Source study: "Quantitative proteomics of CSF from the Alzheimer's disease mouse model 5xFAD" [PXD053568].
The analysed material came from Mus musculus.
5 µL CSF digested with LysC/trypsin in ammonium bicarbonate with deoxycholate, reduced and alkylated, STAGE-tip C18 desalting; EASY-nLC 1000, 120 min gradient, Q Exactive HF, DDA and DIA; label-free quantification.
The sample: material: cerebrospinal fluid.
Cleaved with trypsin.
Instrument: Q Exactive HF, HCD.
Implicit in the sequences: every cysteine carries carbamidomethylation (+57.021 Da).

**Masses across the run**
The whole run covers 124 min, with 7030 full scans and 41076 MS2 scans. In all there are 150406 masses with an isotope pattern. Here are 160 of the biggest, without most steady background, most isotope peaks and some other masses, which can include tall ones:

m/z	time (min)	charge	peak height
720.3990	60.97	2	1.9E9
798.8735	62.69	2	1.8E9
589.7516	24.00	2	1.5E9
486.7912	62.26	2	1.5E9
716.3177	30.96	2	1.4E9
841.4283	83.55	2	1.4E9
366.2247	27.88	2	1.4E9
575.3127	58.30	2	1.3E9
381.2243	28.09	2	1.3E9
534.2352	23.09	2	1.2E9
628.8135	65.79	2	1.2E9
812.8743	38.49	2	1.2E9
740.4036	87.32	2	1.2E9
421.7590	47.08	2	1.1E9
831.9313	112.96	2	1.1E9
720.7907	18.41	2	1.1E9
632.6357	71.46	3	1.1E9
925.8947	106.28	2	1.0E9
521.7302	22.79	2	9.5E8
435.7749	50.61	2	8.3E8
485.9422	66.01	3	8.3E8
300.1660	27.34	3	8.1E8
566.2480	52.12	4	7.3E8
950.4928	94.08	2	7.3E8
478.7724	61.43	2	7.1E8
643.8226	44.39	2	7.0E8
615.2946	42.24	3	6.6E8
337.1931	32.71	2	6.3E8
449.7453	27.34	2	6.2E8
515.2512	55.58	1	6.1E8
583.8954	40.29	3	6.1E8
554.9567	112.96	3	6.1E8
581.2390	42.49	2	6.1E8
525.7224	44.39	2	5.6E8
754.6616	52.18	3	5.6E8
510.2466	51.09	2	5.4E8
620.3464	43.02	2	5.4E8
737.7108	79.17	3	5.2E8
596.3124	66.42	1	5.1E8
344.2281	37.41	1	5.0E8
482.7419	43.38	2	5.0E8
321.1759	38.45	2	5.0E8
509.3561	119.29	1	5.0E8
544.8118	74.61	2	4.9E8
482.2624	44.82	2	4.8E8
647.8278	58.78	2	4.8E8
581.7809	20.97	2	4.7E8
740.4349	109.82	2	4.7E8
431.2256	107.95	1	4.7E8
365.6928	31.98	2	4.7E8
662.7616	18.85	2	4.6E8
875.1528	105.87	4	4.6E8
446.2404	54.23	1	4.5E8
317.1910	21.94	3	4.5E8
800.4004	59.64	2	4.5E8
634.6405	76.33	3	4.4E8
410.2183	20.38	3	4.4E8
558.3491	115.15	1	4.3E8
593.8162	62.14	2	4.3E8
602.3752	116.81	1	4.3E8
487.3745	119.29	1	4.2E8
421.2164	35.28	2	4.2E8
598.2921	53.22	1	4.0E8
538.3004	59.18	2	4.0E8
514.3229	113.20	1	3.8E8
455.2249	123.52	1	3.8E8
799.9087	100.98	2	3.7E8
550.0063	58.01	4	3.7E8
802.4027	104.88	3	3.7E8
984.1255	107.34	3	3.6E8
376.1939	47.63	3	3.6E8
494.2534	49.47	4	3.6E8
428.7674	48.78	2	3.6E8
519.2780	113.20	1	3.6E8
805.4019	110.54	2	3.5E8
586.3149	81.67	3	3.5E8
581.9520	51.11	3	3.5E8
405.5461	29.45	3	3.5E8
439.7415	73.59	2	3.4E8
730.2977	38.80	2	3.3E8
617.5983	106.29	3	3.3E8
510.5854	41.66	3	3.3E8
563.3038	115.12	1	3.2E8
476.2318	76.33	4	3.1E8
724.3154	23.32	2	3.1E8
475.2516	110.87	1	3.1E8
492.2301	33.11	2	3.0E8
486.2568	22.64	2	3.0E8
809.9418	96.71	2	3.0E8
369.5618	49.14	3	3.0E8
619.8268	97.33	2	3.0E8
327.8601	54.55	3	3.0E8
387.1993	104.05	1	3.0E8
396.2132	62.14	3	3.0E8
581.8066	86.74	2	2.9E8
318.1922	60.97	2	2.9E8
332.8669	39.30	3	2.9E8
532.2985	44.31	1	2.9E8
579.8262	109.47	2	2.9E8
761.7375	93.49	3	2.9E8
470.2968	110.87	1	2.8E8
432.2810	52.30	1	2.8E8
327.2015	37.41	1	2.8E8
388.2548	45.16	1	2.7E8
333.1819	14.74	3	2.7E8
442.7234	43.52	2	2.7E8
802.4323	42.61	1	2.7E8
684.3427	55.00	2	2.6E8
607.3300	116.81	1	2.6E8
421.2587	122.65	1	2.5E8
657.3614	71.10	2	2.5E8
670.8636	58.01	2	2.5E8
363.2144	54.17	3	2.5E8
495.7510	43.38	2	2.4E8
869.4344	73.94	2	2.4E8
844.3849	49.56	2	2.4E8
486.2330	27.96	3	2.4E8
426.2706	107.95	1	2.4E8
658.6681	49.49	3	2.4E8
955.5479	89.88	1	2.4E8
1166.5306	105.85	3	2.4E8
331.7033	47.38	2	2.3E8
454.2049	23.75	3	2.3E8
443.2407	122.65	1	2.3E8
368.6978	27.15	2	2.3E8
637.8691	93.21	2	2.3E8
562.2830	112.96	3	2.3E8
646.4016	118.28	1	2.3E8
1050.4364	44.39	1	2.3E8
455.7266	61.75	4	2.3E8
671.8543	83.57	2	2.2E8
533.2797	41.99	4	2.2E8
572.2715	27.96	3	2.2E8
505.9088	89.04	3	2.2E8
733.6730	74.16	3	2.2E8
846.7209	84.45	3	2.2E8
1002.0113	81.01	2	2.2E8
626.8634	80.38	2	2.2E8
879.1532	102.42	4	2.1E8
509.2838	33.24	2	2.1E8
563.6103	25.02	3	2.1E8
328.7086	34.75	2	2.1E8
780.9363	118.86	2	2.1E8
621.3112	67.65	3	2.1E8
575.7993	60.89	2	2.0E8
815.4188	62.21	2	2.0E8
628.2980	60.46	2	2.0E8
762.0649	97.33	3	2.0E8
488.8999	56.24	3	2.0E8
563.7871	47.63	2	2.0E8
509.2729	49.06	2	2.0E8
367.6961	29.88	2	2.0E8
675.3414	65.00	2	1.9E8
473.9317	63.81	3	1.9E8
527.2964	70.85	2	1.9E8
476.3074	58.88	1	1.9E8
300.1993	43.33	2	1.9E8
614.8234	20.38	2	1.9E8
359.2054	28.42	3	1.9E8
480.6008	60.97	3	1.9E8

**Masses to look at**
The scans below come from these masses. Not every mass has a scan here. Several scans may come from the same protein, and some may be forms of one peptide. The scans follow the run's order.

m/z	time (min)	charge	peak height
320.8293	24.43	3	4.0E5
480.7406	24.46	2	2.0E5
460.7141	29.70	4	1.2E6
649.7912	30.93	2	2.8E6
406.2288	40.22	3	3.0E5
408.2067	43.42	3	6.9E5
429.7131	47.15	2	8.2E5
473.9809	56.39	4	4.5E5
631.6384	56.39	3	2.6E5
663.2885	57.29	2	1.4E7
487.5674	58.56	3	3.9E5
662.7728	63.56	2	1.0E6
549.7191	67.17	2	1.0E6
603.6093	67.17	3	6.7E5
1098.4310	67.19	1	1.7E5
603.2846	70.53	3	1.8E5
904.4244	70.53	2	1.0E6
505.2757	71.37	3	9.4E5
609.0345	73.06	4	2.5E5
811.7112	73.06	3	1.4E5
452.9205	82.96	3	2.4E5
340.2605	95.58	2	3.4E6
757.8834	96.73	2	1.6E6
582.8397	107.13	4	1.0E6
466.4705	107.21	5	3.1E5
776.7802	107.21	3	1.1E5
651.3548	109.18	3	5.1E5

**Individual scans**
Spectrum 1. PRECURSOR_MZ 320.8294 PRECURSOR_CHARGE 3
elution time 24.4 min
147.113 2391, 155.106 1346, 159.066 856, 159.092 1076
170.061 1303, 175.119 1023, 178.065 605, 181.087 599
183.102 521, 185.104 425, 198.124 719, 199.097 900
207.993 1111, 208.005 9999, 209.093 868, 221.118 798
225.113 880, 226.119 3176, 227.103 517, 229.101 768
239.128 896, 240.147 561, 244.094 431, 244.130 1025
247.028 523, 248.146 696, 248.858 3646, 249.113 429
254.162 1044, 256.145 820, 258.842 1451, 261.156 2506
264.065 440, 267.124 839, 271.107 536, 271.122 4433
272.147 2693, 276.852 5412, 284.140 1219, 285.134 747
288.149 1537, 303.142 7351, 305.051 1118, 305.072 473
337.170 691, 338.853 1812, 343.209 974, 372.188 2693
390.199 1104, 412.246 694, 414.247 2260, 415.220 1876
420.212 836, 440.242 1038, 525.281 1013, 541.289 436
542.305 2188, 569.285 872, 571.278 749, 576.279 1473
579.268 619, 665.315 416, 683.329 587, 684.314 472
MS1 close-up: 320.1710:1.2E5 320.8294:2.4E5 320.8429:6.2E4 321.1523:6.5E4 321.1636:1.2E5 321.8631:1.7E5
Annotation: y(1) = 147.113, y(2) = 261.156, y(3) = 390.199, y(4) = 576.279, y(5)++ = 337.170, y(6)++ = 415.220, b(2) = 288.149, b(4) = 571.278, y(2)-NH3 = 244.130, y(3)-H2O = 372.188, b(2)-NH3 = 271.122, int RPW = 440.242, int RPWE = 569.285, immonium W = 159.092
Proposed peptides:
1) MRPWENK	almost certain
From: Kininogen-1 (Kng1, O08677)

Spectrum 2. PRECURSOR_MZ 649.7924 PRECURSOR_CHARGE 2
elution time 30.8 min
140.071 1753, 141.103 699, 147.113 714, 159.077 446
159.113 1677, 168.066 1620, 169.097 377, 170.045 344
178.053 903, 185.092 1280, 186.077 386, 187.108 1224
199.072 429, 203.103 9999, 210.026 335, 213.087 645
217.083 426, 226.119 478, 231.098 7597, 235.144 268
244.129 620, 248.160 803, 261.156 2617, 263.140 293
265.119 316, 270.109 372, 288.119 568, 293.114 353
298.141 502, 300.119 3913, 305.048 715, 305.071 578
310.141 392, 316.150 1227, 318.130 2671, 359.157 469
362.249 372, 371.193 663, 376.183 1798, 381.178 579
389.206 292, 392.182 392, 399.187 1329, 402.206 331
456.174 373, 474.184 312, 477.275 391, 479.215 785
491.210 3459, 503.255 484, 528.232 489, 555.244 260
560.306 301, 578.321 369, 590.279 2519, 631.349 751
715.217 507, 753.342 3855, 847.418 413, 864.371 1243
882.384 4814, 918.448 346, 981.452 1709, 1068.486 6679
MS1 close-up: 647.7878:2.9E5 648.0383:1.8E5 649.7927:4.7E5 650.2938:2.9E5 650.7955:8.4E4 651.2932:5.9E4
Annotation: y(1) = 147.113, y(2) = 261.156, y(3) = 376.183, y(4) = 491.210, y(5) = 590.279, y(6) = 753.342, y(7) = 882.384, y(8) = 981.452, y(9) = 1068.486, b(2) = 231.098, b(3) = 318.130, y(2)-NH3 = 244.129, y(3)-NH3 = 359.157, y(4)-NH3 = 474.184, y(7)-H2O = 864.371, b(2)-H2O = 213.087, b(3)-H2O = 300.119, b(4)-H2O = 399.187, b(5)-H2O = 528.232, a(2) = 203.103, int SV-CO = 159.113, int SV-H2O = 169.097, int SV = 187.108, int ES-H2O = 199.072, int ES = 217.083, int YV-CO = 235.144, int YV = 263.140, int EY-CO = 265.119, int EY = 293.114, int ESV-H2O = 298.141, int ESV = 316.150, int VEY = 392.182, int SVEY = 479.215
Proposed peptides:
1) TESVEYVDDNK	almost certain
From: Phosphatidylcholine-sterol acyltransferase (Lcat, P16301)

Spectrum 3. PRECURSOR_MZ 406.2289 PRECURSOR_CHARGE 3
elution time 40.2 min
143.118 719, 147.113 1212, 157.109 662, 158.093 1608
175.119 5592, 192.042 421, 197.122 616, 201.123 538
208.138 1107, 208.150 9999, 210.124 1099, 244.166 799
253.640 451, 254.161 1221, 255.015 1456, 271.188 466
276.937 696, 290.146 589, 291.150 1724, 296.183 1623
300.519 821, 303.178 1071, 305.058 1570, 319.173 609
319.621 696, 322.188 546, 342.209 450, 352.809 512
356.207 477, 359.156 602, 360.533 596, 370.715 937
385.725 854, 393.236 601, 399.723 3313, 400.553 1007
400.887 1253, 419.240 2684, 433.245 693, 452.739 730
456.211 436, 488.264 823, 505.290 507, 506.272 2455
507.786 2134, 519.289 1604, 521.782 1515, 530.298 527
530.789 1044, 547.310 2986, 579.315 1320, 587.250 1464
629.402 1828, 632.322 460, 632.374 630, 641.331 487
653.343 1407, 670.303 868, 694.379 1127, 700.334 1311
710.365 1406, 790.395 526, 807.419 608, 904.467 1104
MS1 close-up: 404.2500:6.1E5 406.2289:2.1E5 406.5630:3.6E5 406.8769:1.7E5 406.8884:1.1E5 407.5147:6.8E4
Annotation: y(1) = 175.119, y(2) = 322.188, y(3) = 419.240, y(3)++ = 210.124, y(4) = 506.272, y(4)++ = 253.640, y(5) = 653.343, y(6) = 710.365, y(7) = 807.419, y(8) = 904.467, y(8)++ = 452.739, y(9)++ = 530.789, b(2)++ = 157.109, b(4)++ = 254.161, b(6)++ = 356.207, b(7)++ = 399.723, b(9)++ = 521.782, y(1)-NH3 = 158.093, y(4)-H2O = 488.264, y(7)-NH3 = 790.395, b(2)-NH3 = 296.183, b(3)-NH3 = 393.236, b(3)-NH3++ = 197.122, b(5)-NH3 = 547.310, b(6)-NH3 = 694.379, precursor-NH3+++ = 400.553, precursor-NH3+++ M+1 = 400.887
Proposed peptides:
1) RRPPGFSPFR	almost certain
From: Kininogen-1 (Kng1, O08677)

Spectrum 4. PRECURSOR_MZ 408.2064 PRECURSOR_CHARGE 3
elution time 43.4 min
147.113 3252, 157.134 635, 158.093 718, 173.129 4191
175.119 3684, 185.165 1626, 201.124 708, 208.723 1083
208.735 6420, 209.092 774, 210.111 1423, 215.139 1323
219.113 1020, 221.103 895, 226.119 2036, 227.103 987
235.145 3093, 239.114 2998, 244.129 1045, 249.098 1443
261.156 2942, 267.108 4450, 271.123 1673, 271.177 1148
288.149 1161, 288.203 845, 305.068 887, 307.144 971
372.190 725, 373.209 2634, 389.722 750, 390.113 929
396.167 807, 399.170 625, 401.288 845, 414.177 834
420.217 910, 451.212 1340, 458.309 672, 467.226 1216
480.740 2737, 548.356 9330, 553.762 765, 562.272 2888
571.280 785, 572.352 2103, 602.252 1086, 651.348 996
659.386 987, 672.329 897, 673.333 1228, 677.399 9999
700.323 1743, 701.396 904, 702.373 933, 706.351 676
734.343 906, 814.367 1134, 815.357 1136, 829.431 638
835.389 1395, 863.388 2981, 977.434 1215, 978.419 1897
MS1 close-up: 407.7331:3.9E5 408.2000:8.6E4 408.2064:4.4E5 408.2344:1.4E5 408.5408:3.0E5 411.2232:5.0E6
Annotation: y(1) = 147.113, y(2) = 261.156, y(5) = 673.333, y(6) = 829.431, y(7)++ = 480.740, y(8)++ = 562.272, y(2)-NH3 = 244.129, y(3)-H2O = 372.190, y(8)-NH3++ = 553.762, a(2) = 235.145
Proposed peptides:
1) VYMRPWENK	almost certain
From: Kininogen-1 (Kng1, O08677)

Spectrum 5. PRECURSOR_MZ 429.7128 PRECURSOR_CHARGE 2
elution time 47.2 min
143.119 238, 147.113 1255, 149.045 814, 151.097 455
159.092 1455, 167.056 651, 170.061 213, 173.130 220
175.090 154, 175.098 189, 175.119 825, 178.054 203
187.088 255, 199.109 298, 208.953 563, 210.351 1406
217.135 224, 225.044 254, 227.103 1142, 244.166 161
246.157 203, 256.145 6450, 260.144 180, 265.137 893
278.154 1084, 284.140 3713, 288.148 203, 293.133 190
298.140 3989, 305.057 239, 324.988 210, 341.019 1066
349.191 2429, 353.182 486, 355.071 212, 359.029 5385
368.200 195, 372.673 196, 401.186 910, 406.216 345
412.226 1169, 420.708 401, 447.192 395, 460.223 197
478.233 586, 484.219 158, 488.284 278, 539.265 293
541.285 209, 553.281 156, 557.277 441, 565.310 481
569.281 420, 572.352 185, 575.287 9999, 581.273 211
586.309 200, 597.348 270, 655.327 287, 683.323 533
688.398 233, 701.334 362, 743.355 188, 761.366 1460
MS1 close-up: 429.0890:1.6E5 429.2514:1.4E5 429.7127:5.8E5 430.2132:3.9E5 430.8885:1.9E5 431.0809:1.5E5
Annotation: y(1) = 147.113, y(2) = 278.154, y(3) = 349.191, y(4) = 478.233, y(5) = 575.287, y(5)++ = 288.148, y(6) = 761.366, b(2) = 284.140, b(5) = 581.273, y(2)-H2O = 260.144, y(4)-H2O = 460.223, y(5)-H2O = 557.277, y(6)-H2O = 743.355, y(6)-NH3++ = 372.673, a(2) = 256.145, a(5) = 553.281, precursor-H2O++ = 420.708, int PE-CO = 199.109, int PE = 227.103, int PEA = 298.140, int WPEA = 484.219, immonium W = 159.092
Proposed peptides:
1) PWPEAMK	almost certain
From: Angiotensin-converting enzyme (Ace, P09470)

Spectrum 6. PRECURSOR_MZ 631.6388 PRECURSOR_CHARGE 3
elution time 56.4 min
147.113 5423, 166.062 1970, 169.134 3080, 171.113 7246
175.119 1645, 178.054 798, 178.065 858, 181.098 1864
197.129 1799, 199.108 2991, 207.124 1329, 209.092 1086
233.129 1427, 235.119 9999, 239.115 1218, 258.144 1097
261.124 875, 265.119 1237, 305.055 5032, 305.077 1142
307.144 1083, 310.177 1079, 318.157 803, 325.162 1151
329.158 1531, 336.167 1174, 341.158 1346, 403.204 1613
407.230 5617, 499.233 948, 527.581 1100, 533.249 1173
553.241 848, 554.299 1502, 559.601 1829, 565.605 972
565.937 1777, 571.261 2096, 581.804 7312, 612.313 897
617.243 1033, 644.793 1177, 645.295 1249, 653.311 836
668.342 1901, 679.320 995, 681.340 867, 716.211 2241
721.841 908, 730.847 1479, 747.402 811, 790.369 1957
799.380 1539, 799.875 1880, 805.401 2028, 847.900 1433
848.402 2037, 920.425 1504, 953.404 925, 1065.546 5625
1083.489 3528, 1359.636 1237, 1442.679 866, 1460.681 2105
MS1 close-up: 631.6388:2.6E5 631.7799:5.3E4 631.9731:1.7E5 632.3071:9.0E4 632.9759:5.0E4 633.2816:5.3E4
Annotation: y(1) = 147.113, y(2) = 310.177, y(3) = 407.230, y(4) = 554.299, y(5) = 668.342, y(6) = 805.401, y(6)++ = 403.204, y(7) = 920.425, y(8) = 1083.489, y(10) = 1359.636, y(11) = 1460.681, y(11)++ = 730.847, y(12)++ = 799.380, y(13)++ = 847.900, y(13)+++ = 565.605, b(2) = 199.108, y(8)-H2O++ = 533.249, y(11)-H2O = 1442.679, y(11)-H2O++ = 721.841, y(12)-H2O++ = 790.369, b(2)-H2O = 181.098, b(6)-H2O = 679.320, a(2) = 171.113, int TPH-H2O = 318.157, int TPH = 336.167, int PHTY = 499.233, int PHTYI = 612.313, y(13)+++ M+1 = 565.937, y(12)++ M+1 = 799.875, y(13)++ M+1 = 848.402
Proposed peptides:
1) PTPHTYIYDHNFPYK	almost certain
From: Phosphatidylcholine-sterol acyltransferase (Lcat, P16301)

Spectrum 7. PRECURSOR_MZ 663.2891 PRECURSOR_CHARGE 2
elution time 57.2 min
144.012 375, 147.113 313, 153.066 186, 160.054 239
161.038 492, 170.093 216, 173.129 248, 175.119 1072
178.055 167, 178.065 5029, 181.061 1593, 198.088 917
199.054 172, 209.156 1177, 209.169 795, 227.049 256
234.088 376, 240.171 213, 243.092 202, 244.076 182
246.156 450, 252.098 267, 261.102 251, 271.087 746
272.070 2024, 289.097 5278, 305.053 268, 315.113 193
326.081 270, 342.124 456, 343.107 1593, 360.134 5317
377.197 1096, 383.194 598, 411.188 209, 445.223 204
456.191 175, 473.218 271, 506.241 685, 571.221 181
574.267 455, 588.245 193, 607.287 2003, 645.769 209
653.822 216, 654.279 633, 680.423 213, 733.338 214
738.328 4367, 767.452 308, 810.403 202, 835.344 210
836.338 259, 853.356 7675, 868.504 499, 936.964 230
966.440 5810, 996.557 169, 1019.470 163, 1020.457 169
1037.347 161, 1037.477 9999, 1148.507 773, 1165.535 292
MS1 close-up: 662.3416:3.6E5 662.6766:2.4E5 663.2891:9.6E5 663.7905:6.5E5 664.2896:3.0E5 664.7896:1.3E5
Annotation: y(1) = 175.119, y(2) = 246.156, y(3) = 377.197, y(4) = 506.241, y(5) = 607.287, y(6) = 738.328, y(7) = 853.356, y(8) = 966.440, y(9) = 1037.477, y(10) = 1165.535, b(2) = 289.097, b(3) = 360.134, b(4) = 473.218, b(5) = 588.245, y(7)-H2O = 835.344, y(9)-H2O = 1019.470, y(9)-NH3 = 1020.457, y(10)-NH3 = 1148.507, y(10)-H2O++ = 574.267, b(2)-H2O = 271.087, b(2)-NH3 = 272.070, b(3)-H2O = 342.124, b(3)-NH3 = 343.107, b(4)-NH3 = 456.191, b(5)-NH3 = 571.221, a(2) = 261.102, a(4) = 445.223, precursor-H2O++ = 654.279
Proposed peptides:
1) CQALDMTEMAR	almost certain
From: Kininogen-1 (Kng1, O08677)

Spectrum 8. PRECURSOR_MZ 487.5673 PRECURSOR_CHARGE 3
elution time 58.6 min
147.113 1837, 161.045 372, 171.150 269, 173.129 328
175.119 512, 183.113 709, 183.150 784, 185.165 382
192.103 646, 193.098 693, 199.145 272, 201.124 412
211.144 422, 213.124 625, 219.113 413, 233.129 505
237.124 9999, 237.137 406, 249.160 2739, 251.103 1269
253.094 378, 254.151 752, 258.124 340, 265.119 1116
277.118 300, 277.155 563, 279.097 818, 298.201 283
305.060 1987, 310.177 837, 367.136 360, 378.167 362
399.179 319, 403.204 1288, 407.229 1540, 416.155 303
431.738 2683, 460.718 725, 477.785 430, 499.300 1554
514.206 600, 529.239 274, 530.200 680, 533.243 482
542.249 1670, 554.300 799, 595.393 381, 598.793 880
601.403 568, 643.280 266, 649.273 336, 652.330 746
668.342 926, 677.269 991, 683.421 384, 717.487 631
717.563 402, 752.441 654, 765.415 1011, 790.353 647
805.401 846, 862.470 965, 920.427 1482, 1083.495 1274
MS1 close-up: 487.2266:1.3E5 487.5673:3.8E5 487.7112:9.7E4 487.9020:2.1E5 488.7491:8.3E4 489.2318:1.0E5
Compared with scan 6, the neutral mass is about 432.21 Da lighter. Recurring here: scan 6's y(2), y(3), y(4), y(5), y(6), y(6)++, y(7) and y(8).
Annotation: y(1) = 147.113, y(2) = 310.177, y(3) = 407.229, y(4) = 554.300, y(5) = 668.342, y(6) = 805.401, y(6)++ = 403.204, y(7) = 920.427, y(7)++ = 460.718, y(8) = 1083.495, y(8)++ = 542.249, y(9)++ = 598.793, b(2) = 265.119, y(8)-H2O++ = 533.243, a(2) = 237.124, int YI-CO = 249.160, int YD-CO = 251.103, int DH = 253.094, int YI = 277.155, int YD = 279.097, int DHN = 367.136, int HNF = 399.179, int YDH = 416.155, int DHNF = 514.206, int IYDH = 529.239, int YDHN = 530.200
Proposed peptides:
1) TYIYDHNFPYK	almost certain
From: Phosphatidylcholine-sterol acyltransferase (Lcat, P16301)

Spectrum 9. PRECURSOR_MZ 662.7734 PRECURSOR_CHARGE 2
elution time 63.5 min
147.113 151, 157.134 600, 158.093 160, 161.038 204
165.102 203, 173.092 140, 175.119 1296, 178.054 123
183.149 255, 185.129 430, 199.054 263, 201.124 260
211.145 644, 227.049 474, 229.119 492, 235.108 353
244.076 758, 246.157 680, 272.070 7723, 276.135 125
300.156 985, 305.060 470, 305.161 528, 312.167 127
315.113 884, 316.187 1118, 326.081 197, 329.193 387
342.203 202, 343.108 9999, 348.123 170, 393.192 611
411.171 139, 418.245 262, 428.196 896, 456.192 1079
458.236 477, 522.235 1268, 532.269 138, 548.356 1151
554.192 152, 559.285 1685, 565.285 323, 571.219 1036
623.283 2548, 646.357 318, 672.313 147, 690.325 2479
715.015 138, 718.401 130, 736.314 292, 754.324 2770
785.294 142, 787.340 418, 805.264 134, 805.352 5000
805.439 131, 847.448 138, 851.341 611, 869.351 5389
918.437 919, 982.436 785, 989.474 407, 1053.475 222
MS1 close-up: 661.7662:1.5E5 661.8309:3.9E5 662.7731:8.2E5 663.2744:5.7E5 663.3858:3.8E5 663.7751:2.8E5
Annotation: y(1) = 175.119, y(2) = 246.157, y(3) = 393.192, y(4) = 522.235, y(5) = 623.283, y(6) = 754.324, y(7) = 869.351, y(8) = 982.436, y(9) = 1053.475, b(2) = 272.070, b(3) = 343.108, b(4) = 456.192, b(5) = 571.219, y(1)-NH3 = 158.093, y(3)-CH4SO = 329.193, y(4)-CH4SO = 458.236, y(5)-CH4SO = 559.285, y(6)-CH4SO = 690.325, y(6)-H2O = 736.314, y(7)-CH4SO = 805.352, y(7)-H2O = 851.341, y(8)-CH4SO = 918.437, y(9)-CH4SO = 989.474, b(3)-NH3 = 326.081, b(5)-NH3 = 554.192, b(7)-H2O = 785.294, a(2) = 244.076, a(3) = 315.113, a(4) = 428.196, int AL-CO = 157.134, int AL = 185.129, int LD-CO = 201.124, int LD = 229.119, int ALD = 300.156, int DMT = 348.123
Proposed peptides:
1) CQ(-nh3)ALDMTEM(ox)AR	highly likely
From: Kininogen-1 (Kng1, O08677)

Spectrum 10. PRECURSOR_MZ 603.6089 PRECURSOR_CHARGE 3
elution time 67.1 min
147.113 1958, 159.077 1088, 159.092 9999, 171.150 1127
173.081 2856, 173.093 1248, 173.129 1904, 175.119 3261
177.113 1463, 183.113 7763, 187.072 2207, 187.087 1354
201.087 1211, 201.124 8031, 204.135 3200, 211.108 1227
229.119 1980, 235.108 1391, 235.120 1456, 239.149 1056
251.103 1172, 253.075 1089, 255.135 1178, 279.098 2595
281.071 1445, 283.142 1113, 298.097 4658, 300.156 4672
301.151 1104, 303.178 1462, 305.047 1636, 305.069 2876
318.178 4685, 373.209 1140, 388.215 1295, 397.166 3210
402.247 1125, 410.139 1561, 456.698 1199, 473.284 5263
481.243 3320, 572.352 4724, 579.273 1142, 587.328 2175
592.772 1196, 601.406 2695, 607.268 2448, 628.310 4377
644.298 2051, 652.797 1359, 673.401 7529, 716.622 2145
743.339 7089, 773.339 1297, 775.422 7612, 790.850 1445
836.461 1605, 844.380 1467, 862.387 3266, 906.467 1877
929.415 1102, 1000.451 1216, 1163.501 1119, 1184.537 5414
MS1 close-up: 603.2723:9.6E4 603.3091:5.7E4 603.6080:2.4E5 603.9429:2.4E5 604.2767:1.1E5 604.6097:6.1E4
Annotation: y(1) = 147.113, y(2) = 204.135, y(3) = 318.178, y(4) = 481.243, y(5) = 628.310, y(6) = 743.339, y(7) = 929.415, y(8) = 1000.451, y(10) = 1184.537, y(10)++ = 592.772, y(13)++ = 790.850, b(2) = 229.119, y(3)-NH3 = 301.151, y(7)-NH3++ = 456.698, y(11)-NH3++ = 652.797, b(2)-H2O = 211.108, b(5)-H2O = 607.268, b(8)-H2O = 862.387, b(10)-H2O = 1163.501, a(2) = 201.124, int VCH = 397.166, immonium W = 159.092
Proposed peptides:
1) EVVCHPSAWDFYNGK	almost certain
From: Angiotensin-converting enzyme (Ace, P09470)

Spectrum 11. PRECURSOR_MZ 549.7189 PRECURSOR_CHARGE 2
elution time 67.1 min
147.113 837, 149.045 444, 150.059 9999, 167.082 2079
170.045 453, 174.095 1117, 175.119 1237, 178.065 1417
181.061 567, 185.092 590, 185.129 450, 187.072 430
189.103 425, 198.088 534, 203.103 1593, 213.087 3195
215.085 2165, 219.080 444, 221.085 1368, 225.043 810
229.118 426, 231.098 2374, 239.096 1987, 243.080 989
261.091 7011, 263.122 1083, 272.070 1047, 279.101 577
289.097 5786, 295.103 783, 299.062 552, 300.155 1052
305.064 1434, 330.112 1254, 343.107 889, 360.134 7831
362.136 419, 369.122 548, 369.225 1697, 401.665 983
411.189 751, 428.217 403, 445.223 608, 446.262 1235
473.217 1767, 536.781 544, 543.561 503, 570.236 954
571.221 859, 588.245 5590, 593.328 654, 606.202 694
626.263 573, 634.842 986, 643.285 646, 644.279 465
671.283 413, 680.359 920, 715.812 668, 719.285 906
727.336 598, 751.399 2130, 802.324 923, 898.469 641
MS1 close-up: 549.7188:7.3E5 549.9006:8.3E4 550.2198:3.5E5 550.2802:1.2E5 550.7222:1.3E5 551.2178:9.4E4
Relative to scan 7, this peptide measures about 227.14 Da lighter. Recurring here: scan 7's b(2), b(3), b(4) and b(5). Shifted by that mass: scan 7's y(3) to 150.059 (y(1) here), y(4) to 279.101 (y(2) here).
Annotation: y(1) = 150.059, y(2) = 279.101, b(2) = 289.097, b(3) = 360.134, b(4) = 473.217, b(5) = 588.245, b(6) = 719.285, y(2)-H2O = 261.091, y(3)-H2O = 362.136, b(2)-NH3 = 272.070, b(3)-NH3 = 343.107, b(5)-H2O = 570.236, b(5)-NH3 = 571.221, b(7)-H2O = 802.324, a(4) = 445.223, int AL = 185.129, int TE-CO = 203.103, int TE-H2O = 213.087, int LD = 229.118, int TE = 231.098, int ALD = 300.155, int QALD = 428.217
Proposed peptides:
1) CQALDMTEM	almost certain
From: Kininogen-1 (Kng1, O08677)

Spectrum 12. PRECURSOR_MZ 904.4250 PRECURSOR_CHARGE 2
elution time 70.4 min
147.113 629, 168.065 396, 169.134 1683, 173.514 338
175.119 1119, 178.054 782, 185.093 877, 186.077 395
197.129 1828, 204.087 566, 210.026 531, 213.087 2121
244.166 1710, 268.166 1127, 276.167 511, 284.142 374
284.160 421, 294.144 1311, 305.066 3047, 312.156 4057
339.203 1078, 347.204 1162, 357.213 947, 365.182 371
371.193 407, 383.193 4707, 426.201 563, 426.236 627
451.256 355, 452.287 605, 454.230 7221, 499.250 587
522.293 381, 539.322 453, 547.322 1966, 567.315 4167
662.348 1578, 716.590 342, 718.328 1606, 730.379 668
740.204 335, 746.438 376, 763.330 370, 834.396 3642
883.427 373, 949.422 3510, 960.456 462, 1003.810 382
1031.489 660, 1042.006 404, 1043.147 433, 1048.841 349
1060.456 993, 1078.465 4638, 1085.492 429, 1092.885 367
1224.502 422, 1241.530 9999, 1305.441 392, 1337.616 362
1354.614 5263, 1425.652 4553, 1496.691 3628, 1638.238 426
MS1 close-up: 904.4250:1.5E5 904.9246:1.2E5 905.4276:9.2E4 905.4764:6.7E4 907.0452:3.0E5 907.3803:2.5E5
Annotation: y(1) = 175.119, y(2) = 276.167, y(3) = 347.204, y(5) = 547.322, y(6) = 662.348, y(8) = 834.396, y(9) = 949.422, y(10) = 1078.465, y(11) = 1241.530, y(12) = 1354.614, y(13) = 1425.652, y(14) = 1496.691, b(2) = 213.087, b(3) = 312.156, b(4) = 383.193, b(5) = 454.230, b(6) = 567.315, b(7) = 730.379, y(10)-H2O = 1060.456, y(11)-NH3 = 1224.502, b(3)-H2O = 294.144, b(4)-H2O = 365.182, a(2) = 185.093, a(3) = 284.160, a(5) = 426.236, a(6) = 539.322, int PV-CO = 169.134, int PV = 197.129, int PVA = 268.166, int PVAA = 339.203, int PVAAL = 452.287
Proposed peptides:
1) DPVAALYEDGDDTVATR	almost certain
From: Phosphatidylcholine-sterol acyltransferase (Lcat, P16301)

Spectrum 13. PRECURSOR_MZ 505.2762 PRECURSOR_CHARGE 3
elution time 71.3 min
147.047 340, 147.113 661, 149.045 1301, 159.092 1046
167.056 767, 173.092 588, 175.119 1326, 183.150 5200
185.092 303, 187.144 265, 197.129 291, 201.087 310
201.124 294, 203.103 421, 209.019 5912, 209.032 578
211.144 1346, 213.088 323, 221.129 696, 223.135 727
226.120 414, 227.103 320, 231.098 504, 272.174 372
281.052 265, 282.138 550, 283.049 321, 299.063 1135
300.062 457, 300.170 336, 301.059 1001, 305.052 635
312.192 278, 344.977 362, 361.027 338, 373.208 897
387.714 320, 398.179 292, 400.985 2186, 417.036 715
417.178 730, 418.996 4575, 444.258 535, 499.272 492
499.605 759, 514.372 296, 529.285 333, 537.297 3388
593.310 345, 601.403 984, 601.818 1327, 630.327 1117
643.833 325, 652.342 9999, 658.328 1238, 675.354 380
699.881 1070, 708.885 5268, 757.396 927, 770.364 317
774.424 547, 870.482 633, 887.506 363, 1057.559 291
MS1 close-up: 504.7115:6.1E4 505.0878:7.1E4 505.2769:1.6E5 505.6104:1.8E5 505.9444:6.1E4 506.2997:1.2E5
Annotation: y(1) = 175.119, y(3)++ = 223.135, y(5) = 675.354, y(6) = 774.424, y(6)++ = 387.714, y(7) = 887.506, y(7)++ = 444.258, y(8)++ = 537.297, y(9)++ = 601.818, y(10)++ = 652.342, y(11)++ = 708.885, b(2) = 211.144, b(3) = 312.192, y(5)-NH3 = 658.328, y(6)-NH3 = 757.396, y(7)-NH3 = 870.482, y(9)-NH3++ = 593.310, y(10)-NH3++ = 643.833, y(11)-H2O++ = 699.881, a(2) = 183.150, precursor-H2O+++ = 499.272, precursor-NH3+++ = 499.605, int VT = 201.124, int TE-CO = 203.103, int TE-H2O = 213.088, int TE = 231.098, int WL-CO = 272.174, int WL = 300.170, int TEW = 417.178, immonium W = 159.092
Proposed peptides:
1) PLTEWLVTENRR	almost certain
From: Angiotensin-converting enzyme (Ace, P09470)

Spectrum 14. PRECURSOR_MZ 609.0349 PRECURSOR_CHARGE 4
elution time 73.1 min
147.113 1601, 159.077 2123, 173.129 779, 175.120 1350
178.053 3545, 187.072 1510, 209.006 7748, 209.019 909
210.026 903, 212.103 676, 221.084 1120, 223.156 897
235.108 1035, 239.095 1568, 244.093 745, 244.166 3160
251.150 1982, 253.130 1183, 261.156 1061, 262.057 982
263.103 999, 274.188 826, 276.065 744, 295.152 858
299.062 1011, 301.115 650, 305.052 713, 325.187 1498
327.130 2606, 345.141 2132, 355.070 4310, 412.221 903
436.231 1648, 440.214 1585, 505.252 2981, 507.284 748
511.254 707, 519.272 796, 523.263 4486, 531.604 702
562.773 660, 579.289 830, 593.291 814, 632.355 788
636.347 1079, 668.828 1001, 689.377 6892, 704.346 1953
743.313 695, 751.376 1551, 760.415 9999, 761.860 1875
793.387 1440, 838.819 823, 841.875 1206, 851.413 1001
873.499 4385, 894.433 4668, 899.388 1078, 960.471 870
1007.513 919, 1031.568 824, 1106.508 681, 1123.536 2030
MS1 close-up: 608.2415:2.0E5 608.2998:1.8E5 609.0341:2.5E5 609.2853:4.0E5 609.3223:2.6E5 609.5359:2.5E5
Annotation: y(1) = 147.113, y(2) = 261.156, y(7) = 960.471, y(8) = 1123.536, y(10)++ = 668.828, y(11)++ = 704.346, y(12)++ = 761.860, y(13)++ = 841.875, y(14)++ = 899.388, b(2) = 251.150, b(4) = 436.231, b(5) = 523.263, b(6) = 636.347, b(7) = 751.376, y(8)-NH3 = 1106.508, b(5)-H2O = 505.252, b(5)-H2O++ = 253.130, a(2) = 223.156, int N(deam)AN = 301.115
Proposed peptides:
1) HLGQSLDCN(deam)ANVYMRPWENK	almost certain
From: Kininogen-1 (Kng1, O08677)

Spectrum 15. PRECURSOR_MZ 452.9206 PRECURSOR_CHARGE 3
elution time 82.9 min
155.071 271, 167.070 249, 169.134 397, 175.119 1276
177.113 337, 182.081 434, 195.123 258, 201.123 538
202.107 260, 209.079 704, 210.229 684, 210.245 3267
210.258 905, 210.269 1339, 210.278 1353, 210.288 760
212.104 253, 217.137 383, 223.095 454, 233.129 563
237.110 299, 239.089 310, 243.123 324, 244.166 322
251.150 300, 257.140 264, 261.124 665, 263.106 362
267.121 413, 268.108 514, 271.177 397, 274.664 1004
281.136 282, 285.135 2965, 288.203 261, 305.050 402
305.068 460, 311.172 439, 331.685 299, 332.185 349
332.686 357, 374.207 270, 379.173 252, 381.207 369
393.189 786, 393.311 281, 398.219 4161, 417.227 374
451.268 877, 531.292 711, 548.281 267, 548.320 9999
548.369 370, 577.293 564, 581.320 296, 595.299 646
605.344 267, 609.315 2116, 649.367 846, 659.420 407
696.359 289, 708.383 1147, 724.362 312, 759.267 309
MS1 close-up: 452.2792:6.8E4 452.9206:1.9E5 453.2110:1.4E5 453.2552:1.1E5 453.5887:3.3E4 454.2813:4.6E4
Annotation: y(1) = 175.119, y(2) = 288.203, y(3) = 451.268, y(4) = 548.320, y(4)++ = 274.664, y(5) = 649.367, y(10)++ = 605.344, b(2) = 285.135, b(3) = 398.219, b(5) = 609.315, b(6) = 708.383, y(2)-NH3 = 271.177, y(4)-NH3 = 531.292, a(2) = 257.140, a(5) = 581.320, int VT = 201.123, int PN = 212.104, int PY-CO = 233.129, int HI = 251.150, int PY = 261.124, int PNV = 311.172, int PYI = 374.207
Proposed peptides:
1) FHIPNVTPYIR	almost certain
From: Angiotensin-converting enzyme (Ace, P09470)

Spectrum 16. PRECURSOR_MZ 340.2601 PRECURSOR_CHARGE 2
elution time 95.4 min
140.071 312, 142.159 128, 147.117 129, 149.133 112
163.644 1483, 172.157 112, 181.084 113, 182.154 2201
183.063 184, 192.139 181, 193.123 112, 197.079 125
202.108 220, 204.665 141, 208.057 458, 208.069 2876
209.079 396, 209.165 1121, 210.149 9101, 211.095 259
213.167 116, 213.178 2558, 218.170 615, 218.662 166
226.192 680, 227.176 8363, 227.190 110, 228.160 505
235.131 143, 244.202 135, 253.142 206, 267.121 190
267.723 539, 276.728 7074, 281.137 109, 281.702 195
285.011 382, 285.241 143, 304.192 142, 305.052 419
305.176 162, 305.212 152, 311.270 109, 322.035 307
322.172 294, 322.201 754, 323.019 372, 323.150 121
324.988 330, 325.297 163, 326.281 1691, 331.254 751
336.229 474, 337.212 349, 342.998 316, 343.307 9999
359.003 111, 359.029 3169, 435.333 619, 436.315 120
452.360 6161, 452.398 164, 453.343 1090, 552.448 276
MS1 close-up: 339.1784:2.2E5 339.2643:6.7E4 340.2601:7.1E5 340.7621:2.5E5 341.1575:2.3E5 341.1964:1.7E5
Annotation: -
Proposed peptides: no confident match

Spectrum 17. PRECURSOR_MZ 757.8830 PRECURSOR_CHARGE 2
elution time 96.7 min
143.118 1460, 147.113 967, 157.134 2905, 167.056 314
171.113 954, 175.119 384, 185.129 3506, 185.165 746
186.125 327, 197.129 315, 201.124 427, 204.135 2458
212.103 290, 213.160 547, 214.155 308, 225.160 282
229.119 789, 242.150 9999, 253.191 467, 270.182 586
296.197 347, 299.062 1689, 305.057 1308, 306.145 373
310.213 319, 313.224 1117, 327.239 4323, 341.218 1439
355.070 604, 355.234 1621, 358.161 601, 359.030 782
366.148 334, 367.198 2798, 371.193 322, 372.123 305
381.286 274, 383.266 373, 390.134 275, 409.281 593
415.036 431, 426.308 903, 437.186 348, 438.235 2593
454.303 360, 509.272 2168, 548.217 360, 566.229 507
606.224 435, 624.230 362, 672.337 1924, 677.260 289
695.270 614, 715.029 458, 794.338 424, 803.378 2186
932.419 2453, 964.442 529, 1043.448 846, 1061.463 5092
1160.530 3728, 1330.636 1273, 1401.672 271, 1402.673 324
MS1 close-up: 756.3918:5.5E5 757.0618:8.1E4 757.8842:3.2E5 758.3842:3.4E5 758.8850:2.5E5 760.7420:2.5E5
Annotation: y(1) = 147.113, y(2) = 204.135, y(3) = 367.198, y(4) = 438.235, y(5) = 509.272, y(6) = 672.337, y(7) = 803.378, y(8) = 932.419, y(9) = 1061.463, y(10) = 1160.530, y(12) = 1330.636, y(13) = 1401.672, b(2) = 185.129, b(3) = 242.150, b(4) = 355.234, b(5) = 454.303, y(2)-H2O = 186.125, y(9)-H2O = 1043.448, a(2) = 157.134, a(3) = 214.155, a(4) = 327.239, a(5) = 426.308, int GL-CO = 143.118, int GL = 171.113, int LV-CO = 185.165, int VE-CO = 201.124, int LV = 213.160, int VE = 229.119, int GLV = 270.182, int YAA = 306.145, int AGLV = 341.218, int VEE = 358.161, int MYA = 366.148, int EEM-H2O = 372.123, int EEM = 390.134, int MYAA = 437.186, y(13) M+1 = 1402.673
Proposed peptides:
1) LAGLVEEMYAAYGK	almost certain
From: Phosphatidylcholine-sterol acyltransferase (Lcat, P16301)

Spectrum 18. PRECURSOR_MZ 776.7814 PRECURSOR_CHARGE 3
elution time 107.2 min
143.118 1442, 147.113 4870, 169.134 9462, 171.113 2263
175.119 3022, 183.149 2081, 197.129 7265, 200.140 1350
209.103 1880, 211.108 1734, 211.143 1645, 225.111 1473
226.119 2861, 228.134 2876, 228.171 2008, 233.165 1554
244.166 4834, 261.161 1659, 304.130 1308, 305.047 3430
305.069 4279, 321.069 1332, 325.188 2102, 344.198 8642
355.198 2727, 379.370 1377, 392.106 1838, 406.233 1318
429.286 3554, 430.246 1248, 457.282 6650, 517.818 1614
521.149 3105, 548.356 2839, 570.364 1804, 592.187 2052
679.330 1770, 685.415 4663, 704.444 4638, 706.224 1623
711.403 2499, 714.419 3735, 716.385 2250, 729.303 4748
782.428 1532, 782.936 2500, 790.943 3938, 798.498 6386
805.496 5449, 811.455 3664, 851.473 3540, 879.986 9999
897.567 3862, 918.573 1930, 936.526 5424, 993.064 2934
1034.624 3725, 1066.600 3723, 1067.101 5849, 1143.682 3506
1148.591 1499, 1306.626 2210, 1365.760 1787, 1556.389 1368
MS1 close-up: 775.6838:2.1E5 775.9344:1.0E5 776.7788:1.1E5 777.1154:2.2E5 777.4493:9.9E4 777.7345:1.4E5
Annotation: y(1) = 175.119, y(4) = 548.356, y(5) = 685.415, y(6) = 798.498, y(7) = 897.567, y(8) = 1034.624, y(8)++ = 517.818, y(13)++ = 782.936, y(15)++ = 879.986, y(16)++ = 936.526, y(17)++ = 993.064, y(18)++ = 1066.600, y(18)+++ = 711.403, b(2) = 197.129, b(3) = 344.198, b(4) = 457.282, b(5) = 570.364, b(8) = 851.473, b(13)++ = 716.385, a(2) = 169.134, a(4) = 429.286, int IG-CO = 143.118, int IG = 171.113, int FL-CO = 233.165, int FL = 261.161, y(18)++ M+1 = 1067.101
Proposed peptides:
1) PVFLIGHSLGCLHVLHFLLR	almost certain
From: Phosphatidylcholine-sterol acyltransferase (Lcat, P16301)

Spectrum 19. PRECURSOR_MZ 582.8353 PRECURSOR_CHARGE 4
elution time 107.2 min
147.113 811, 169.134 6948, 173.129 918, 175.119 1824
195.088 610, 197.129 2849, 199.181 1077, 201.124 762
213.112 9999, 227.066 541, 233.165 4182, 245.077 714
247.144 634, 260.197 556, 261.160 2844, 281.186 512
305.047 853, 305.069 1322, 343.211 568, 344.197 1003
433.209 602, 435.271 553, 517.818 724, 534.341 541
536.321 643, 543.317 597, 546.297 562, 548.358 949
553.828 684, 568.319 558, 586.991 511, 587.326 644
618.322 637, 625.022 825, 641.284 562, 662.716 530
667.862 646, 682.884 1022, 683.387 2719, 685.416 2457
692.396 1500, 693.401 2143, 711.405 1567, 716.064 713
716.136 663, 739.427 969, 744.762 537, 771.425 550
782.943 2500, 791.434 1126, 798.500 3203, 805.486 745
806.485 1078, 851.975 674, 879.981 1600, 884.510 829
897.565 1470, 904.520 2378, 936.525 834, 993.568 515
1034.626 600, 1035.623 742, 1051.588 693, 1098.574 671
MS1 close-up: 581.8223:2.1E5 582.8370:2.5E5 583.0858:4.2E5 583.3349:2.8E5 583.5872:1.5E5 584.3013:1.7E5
Same neutral mass as scan 18, at another charge and at about the same time. The peaks in common include that scan's y(6), y(7), y(8), y(8)++, y(13)++, y(15)++, y(16)++ and y(18)+++.
Annotation: y(1) = 175.119, y(4) = 548.358, y(5) = 685.416, y(5)++ = 343.211, y(6) = 798.500, y(7) = 897.565, y(8) = 1034.626, y(8)++ = 517.818, y(11)++ = 682.884, y(12)++ = 739.427, y(13)++ = 782.943, y(15)++ = 879.981, y(15)+++ = 586.991, y(16)++ = 936.525, y(18)+++ = 711.405, b(2) = 197.129, b(3) = 344.197, a(2) = 169.134, y(15)+++ M+1 = 587.326, y(8) M+1 = 1035.623
Proposed peptides:
1) PVFLIGHSLGCLHVLHFLLR	almost certain
From: Phosphatidylcholine-sterol acyltransferase (Lcat, P16301)

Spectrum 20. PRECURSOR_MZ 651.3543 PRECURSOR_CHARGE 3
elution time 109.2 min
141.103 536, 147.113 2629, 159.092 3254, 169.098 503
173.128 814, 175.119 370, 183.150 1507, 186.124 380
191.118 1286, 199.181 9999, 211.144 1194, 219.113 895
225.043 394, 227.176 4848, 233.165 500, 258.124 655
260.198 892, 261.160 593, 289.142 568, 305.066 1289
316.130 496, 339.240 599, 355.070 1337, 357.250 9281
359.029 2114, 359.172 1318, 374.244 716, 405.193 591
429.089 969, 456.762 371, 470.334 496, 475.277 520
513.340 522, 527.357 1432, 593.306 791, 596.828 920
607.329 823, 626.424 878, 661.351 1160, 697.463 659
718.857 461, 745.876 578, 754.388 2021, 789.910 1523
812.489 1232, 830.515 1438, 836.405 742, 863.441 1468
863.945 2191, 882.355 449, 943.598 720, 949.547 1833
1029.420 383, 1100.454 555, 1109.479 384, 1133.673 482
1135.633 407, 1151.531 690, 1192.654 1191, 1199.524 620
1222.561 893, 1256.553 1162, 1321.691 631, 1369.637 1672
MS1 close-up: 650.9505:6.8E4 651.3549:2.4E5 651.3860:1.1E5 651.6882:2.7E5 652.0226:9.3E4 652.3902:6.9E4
Annotation: y(1) = 147.113, y(2) = 260.198, y(3) = 357.250, y(4) = 470.334, y(5) = 527.357, y(6) = 626.424, y(7) = 697.463, y(8) = 812.489, y(9) = 949.547, y(9)++ = 475.277, y(10) = 1135.633, y(11) = 1192.654, y(11)++ = 596.828, y(12) = 1321.691, y(12)++ = 661.351, y(13)++ = 754.388, y(14)++ = 789.910, y(15)++ = 863.441, b(2) = 227.176, b(3) = 374.244, y(3)-H2O = 339.240, y(13)-NH3++ = 745.876, a(2) = 199.181, int IP-CO = 183.150, int FA-CO = 191.118, int IP = 211.144, int FA = 219.113, int LF-CO = 233.165, int AW = 258.124, int LF = 261.160, int WE = 316.130, int FAW = 405.193, immonium W = 159.092, y(15)++ M+1 = 863.945
Proposed peptides:
1) LLFAWEGWHDAVGIPLK	almost certain
From: Angiotensin-converting enzyme (Ace, P09470)

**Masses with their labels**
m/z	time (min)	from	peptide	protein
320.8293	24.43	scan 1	MRPWENK	Kng1
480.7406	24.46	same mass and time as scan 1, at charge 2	MRPWENK	Kng1
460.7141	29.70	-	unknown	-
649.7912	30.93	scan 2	TESVEYVDDNK	Lcat
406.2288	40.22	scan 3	RRPPGFSPFR	Kng1
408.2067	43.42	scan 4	VYMRPWENK	Kng1
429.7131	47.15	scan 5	PWPEAMK	Ace
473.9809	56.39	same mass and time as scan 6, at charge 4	PTPHTYIYDHNFPYK	Lcat
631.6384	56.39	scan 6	PTPHTYIYDHNFPYK	Lcat
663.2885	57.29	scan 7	CQALDMTEMAR	Kng1
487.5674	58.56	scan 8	TYIYDHNFPYK	Lcat
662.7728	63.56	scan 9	CQ(-nh3)ALDMTEM(ox)AR	Kng1
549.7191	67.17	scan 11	CQALDMTEM	Kng1
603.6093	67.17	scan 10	EVVCHPSAWDFYNGK	Ace
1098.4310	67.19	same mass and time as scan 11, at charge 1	CQALDMTEM	Kng1
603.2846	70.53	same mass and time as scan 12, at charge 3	DPVAALYEDGDDTVATR	Lcat
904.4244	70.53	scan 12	DPVAALYEDGDDTVATR	Lcat
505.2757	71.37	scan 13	PLTEWLVTENRR	Ace
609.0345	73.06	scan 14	HLGQSLDCN(deam)ANVYMRPWENK	Kng1
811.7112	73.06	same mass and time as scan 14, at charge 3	HLGQSLDCN(deam)ANVYMRPWENK	Kng1
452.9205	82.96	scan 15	FHIPNVTPYIR	Ace
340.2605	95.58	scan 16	unknown	-
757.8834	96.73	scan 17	LAGLVEEMYAAYGK	Lcat
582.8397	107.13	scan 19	PVFLIGHSLGCLHVLHFLLR	Lcat
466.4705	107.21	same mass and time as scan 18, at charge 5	PVFLIGHSLGCLHVLHFLLR	Lcat
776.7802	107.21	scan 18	PVFLIGHSLGCLHVLHFLLR	Lcat
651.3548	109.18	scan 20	LLFAWEGWHDAVGIPLK	Ace

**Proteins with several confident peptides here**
- Scans 1, 3, 4, 7, 9, 11 and 14: 6 peptides of Kininogen-1 (Kng1, O08677). These scans cover residues 343-362 and 369-388 of its 661 residues.
- Scans 2, 6, 8, 12, 17, 18 and 19: 6 peptides of Phosphatidylcholine-sterol acyltransferase (Lcat, P16301). These scans cover residues 130-140, 184-217 and 344-375 of its 438 residues.
- Scans 5, 10, 13, 15 and 20: 5 peptides of Angiotensin-converting enzyme (Ace, P09470). These scans cover residues 190-206, 524-534, 959-973, 1183-1189 and 1208-1219 of its 1312 residues.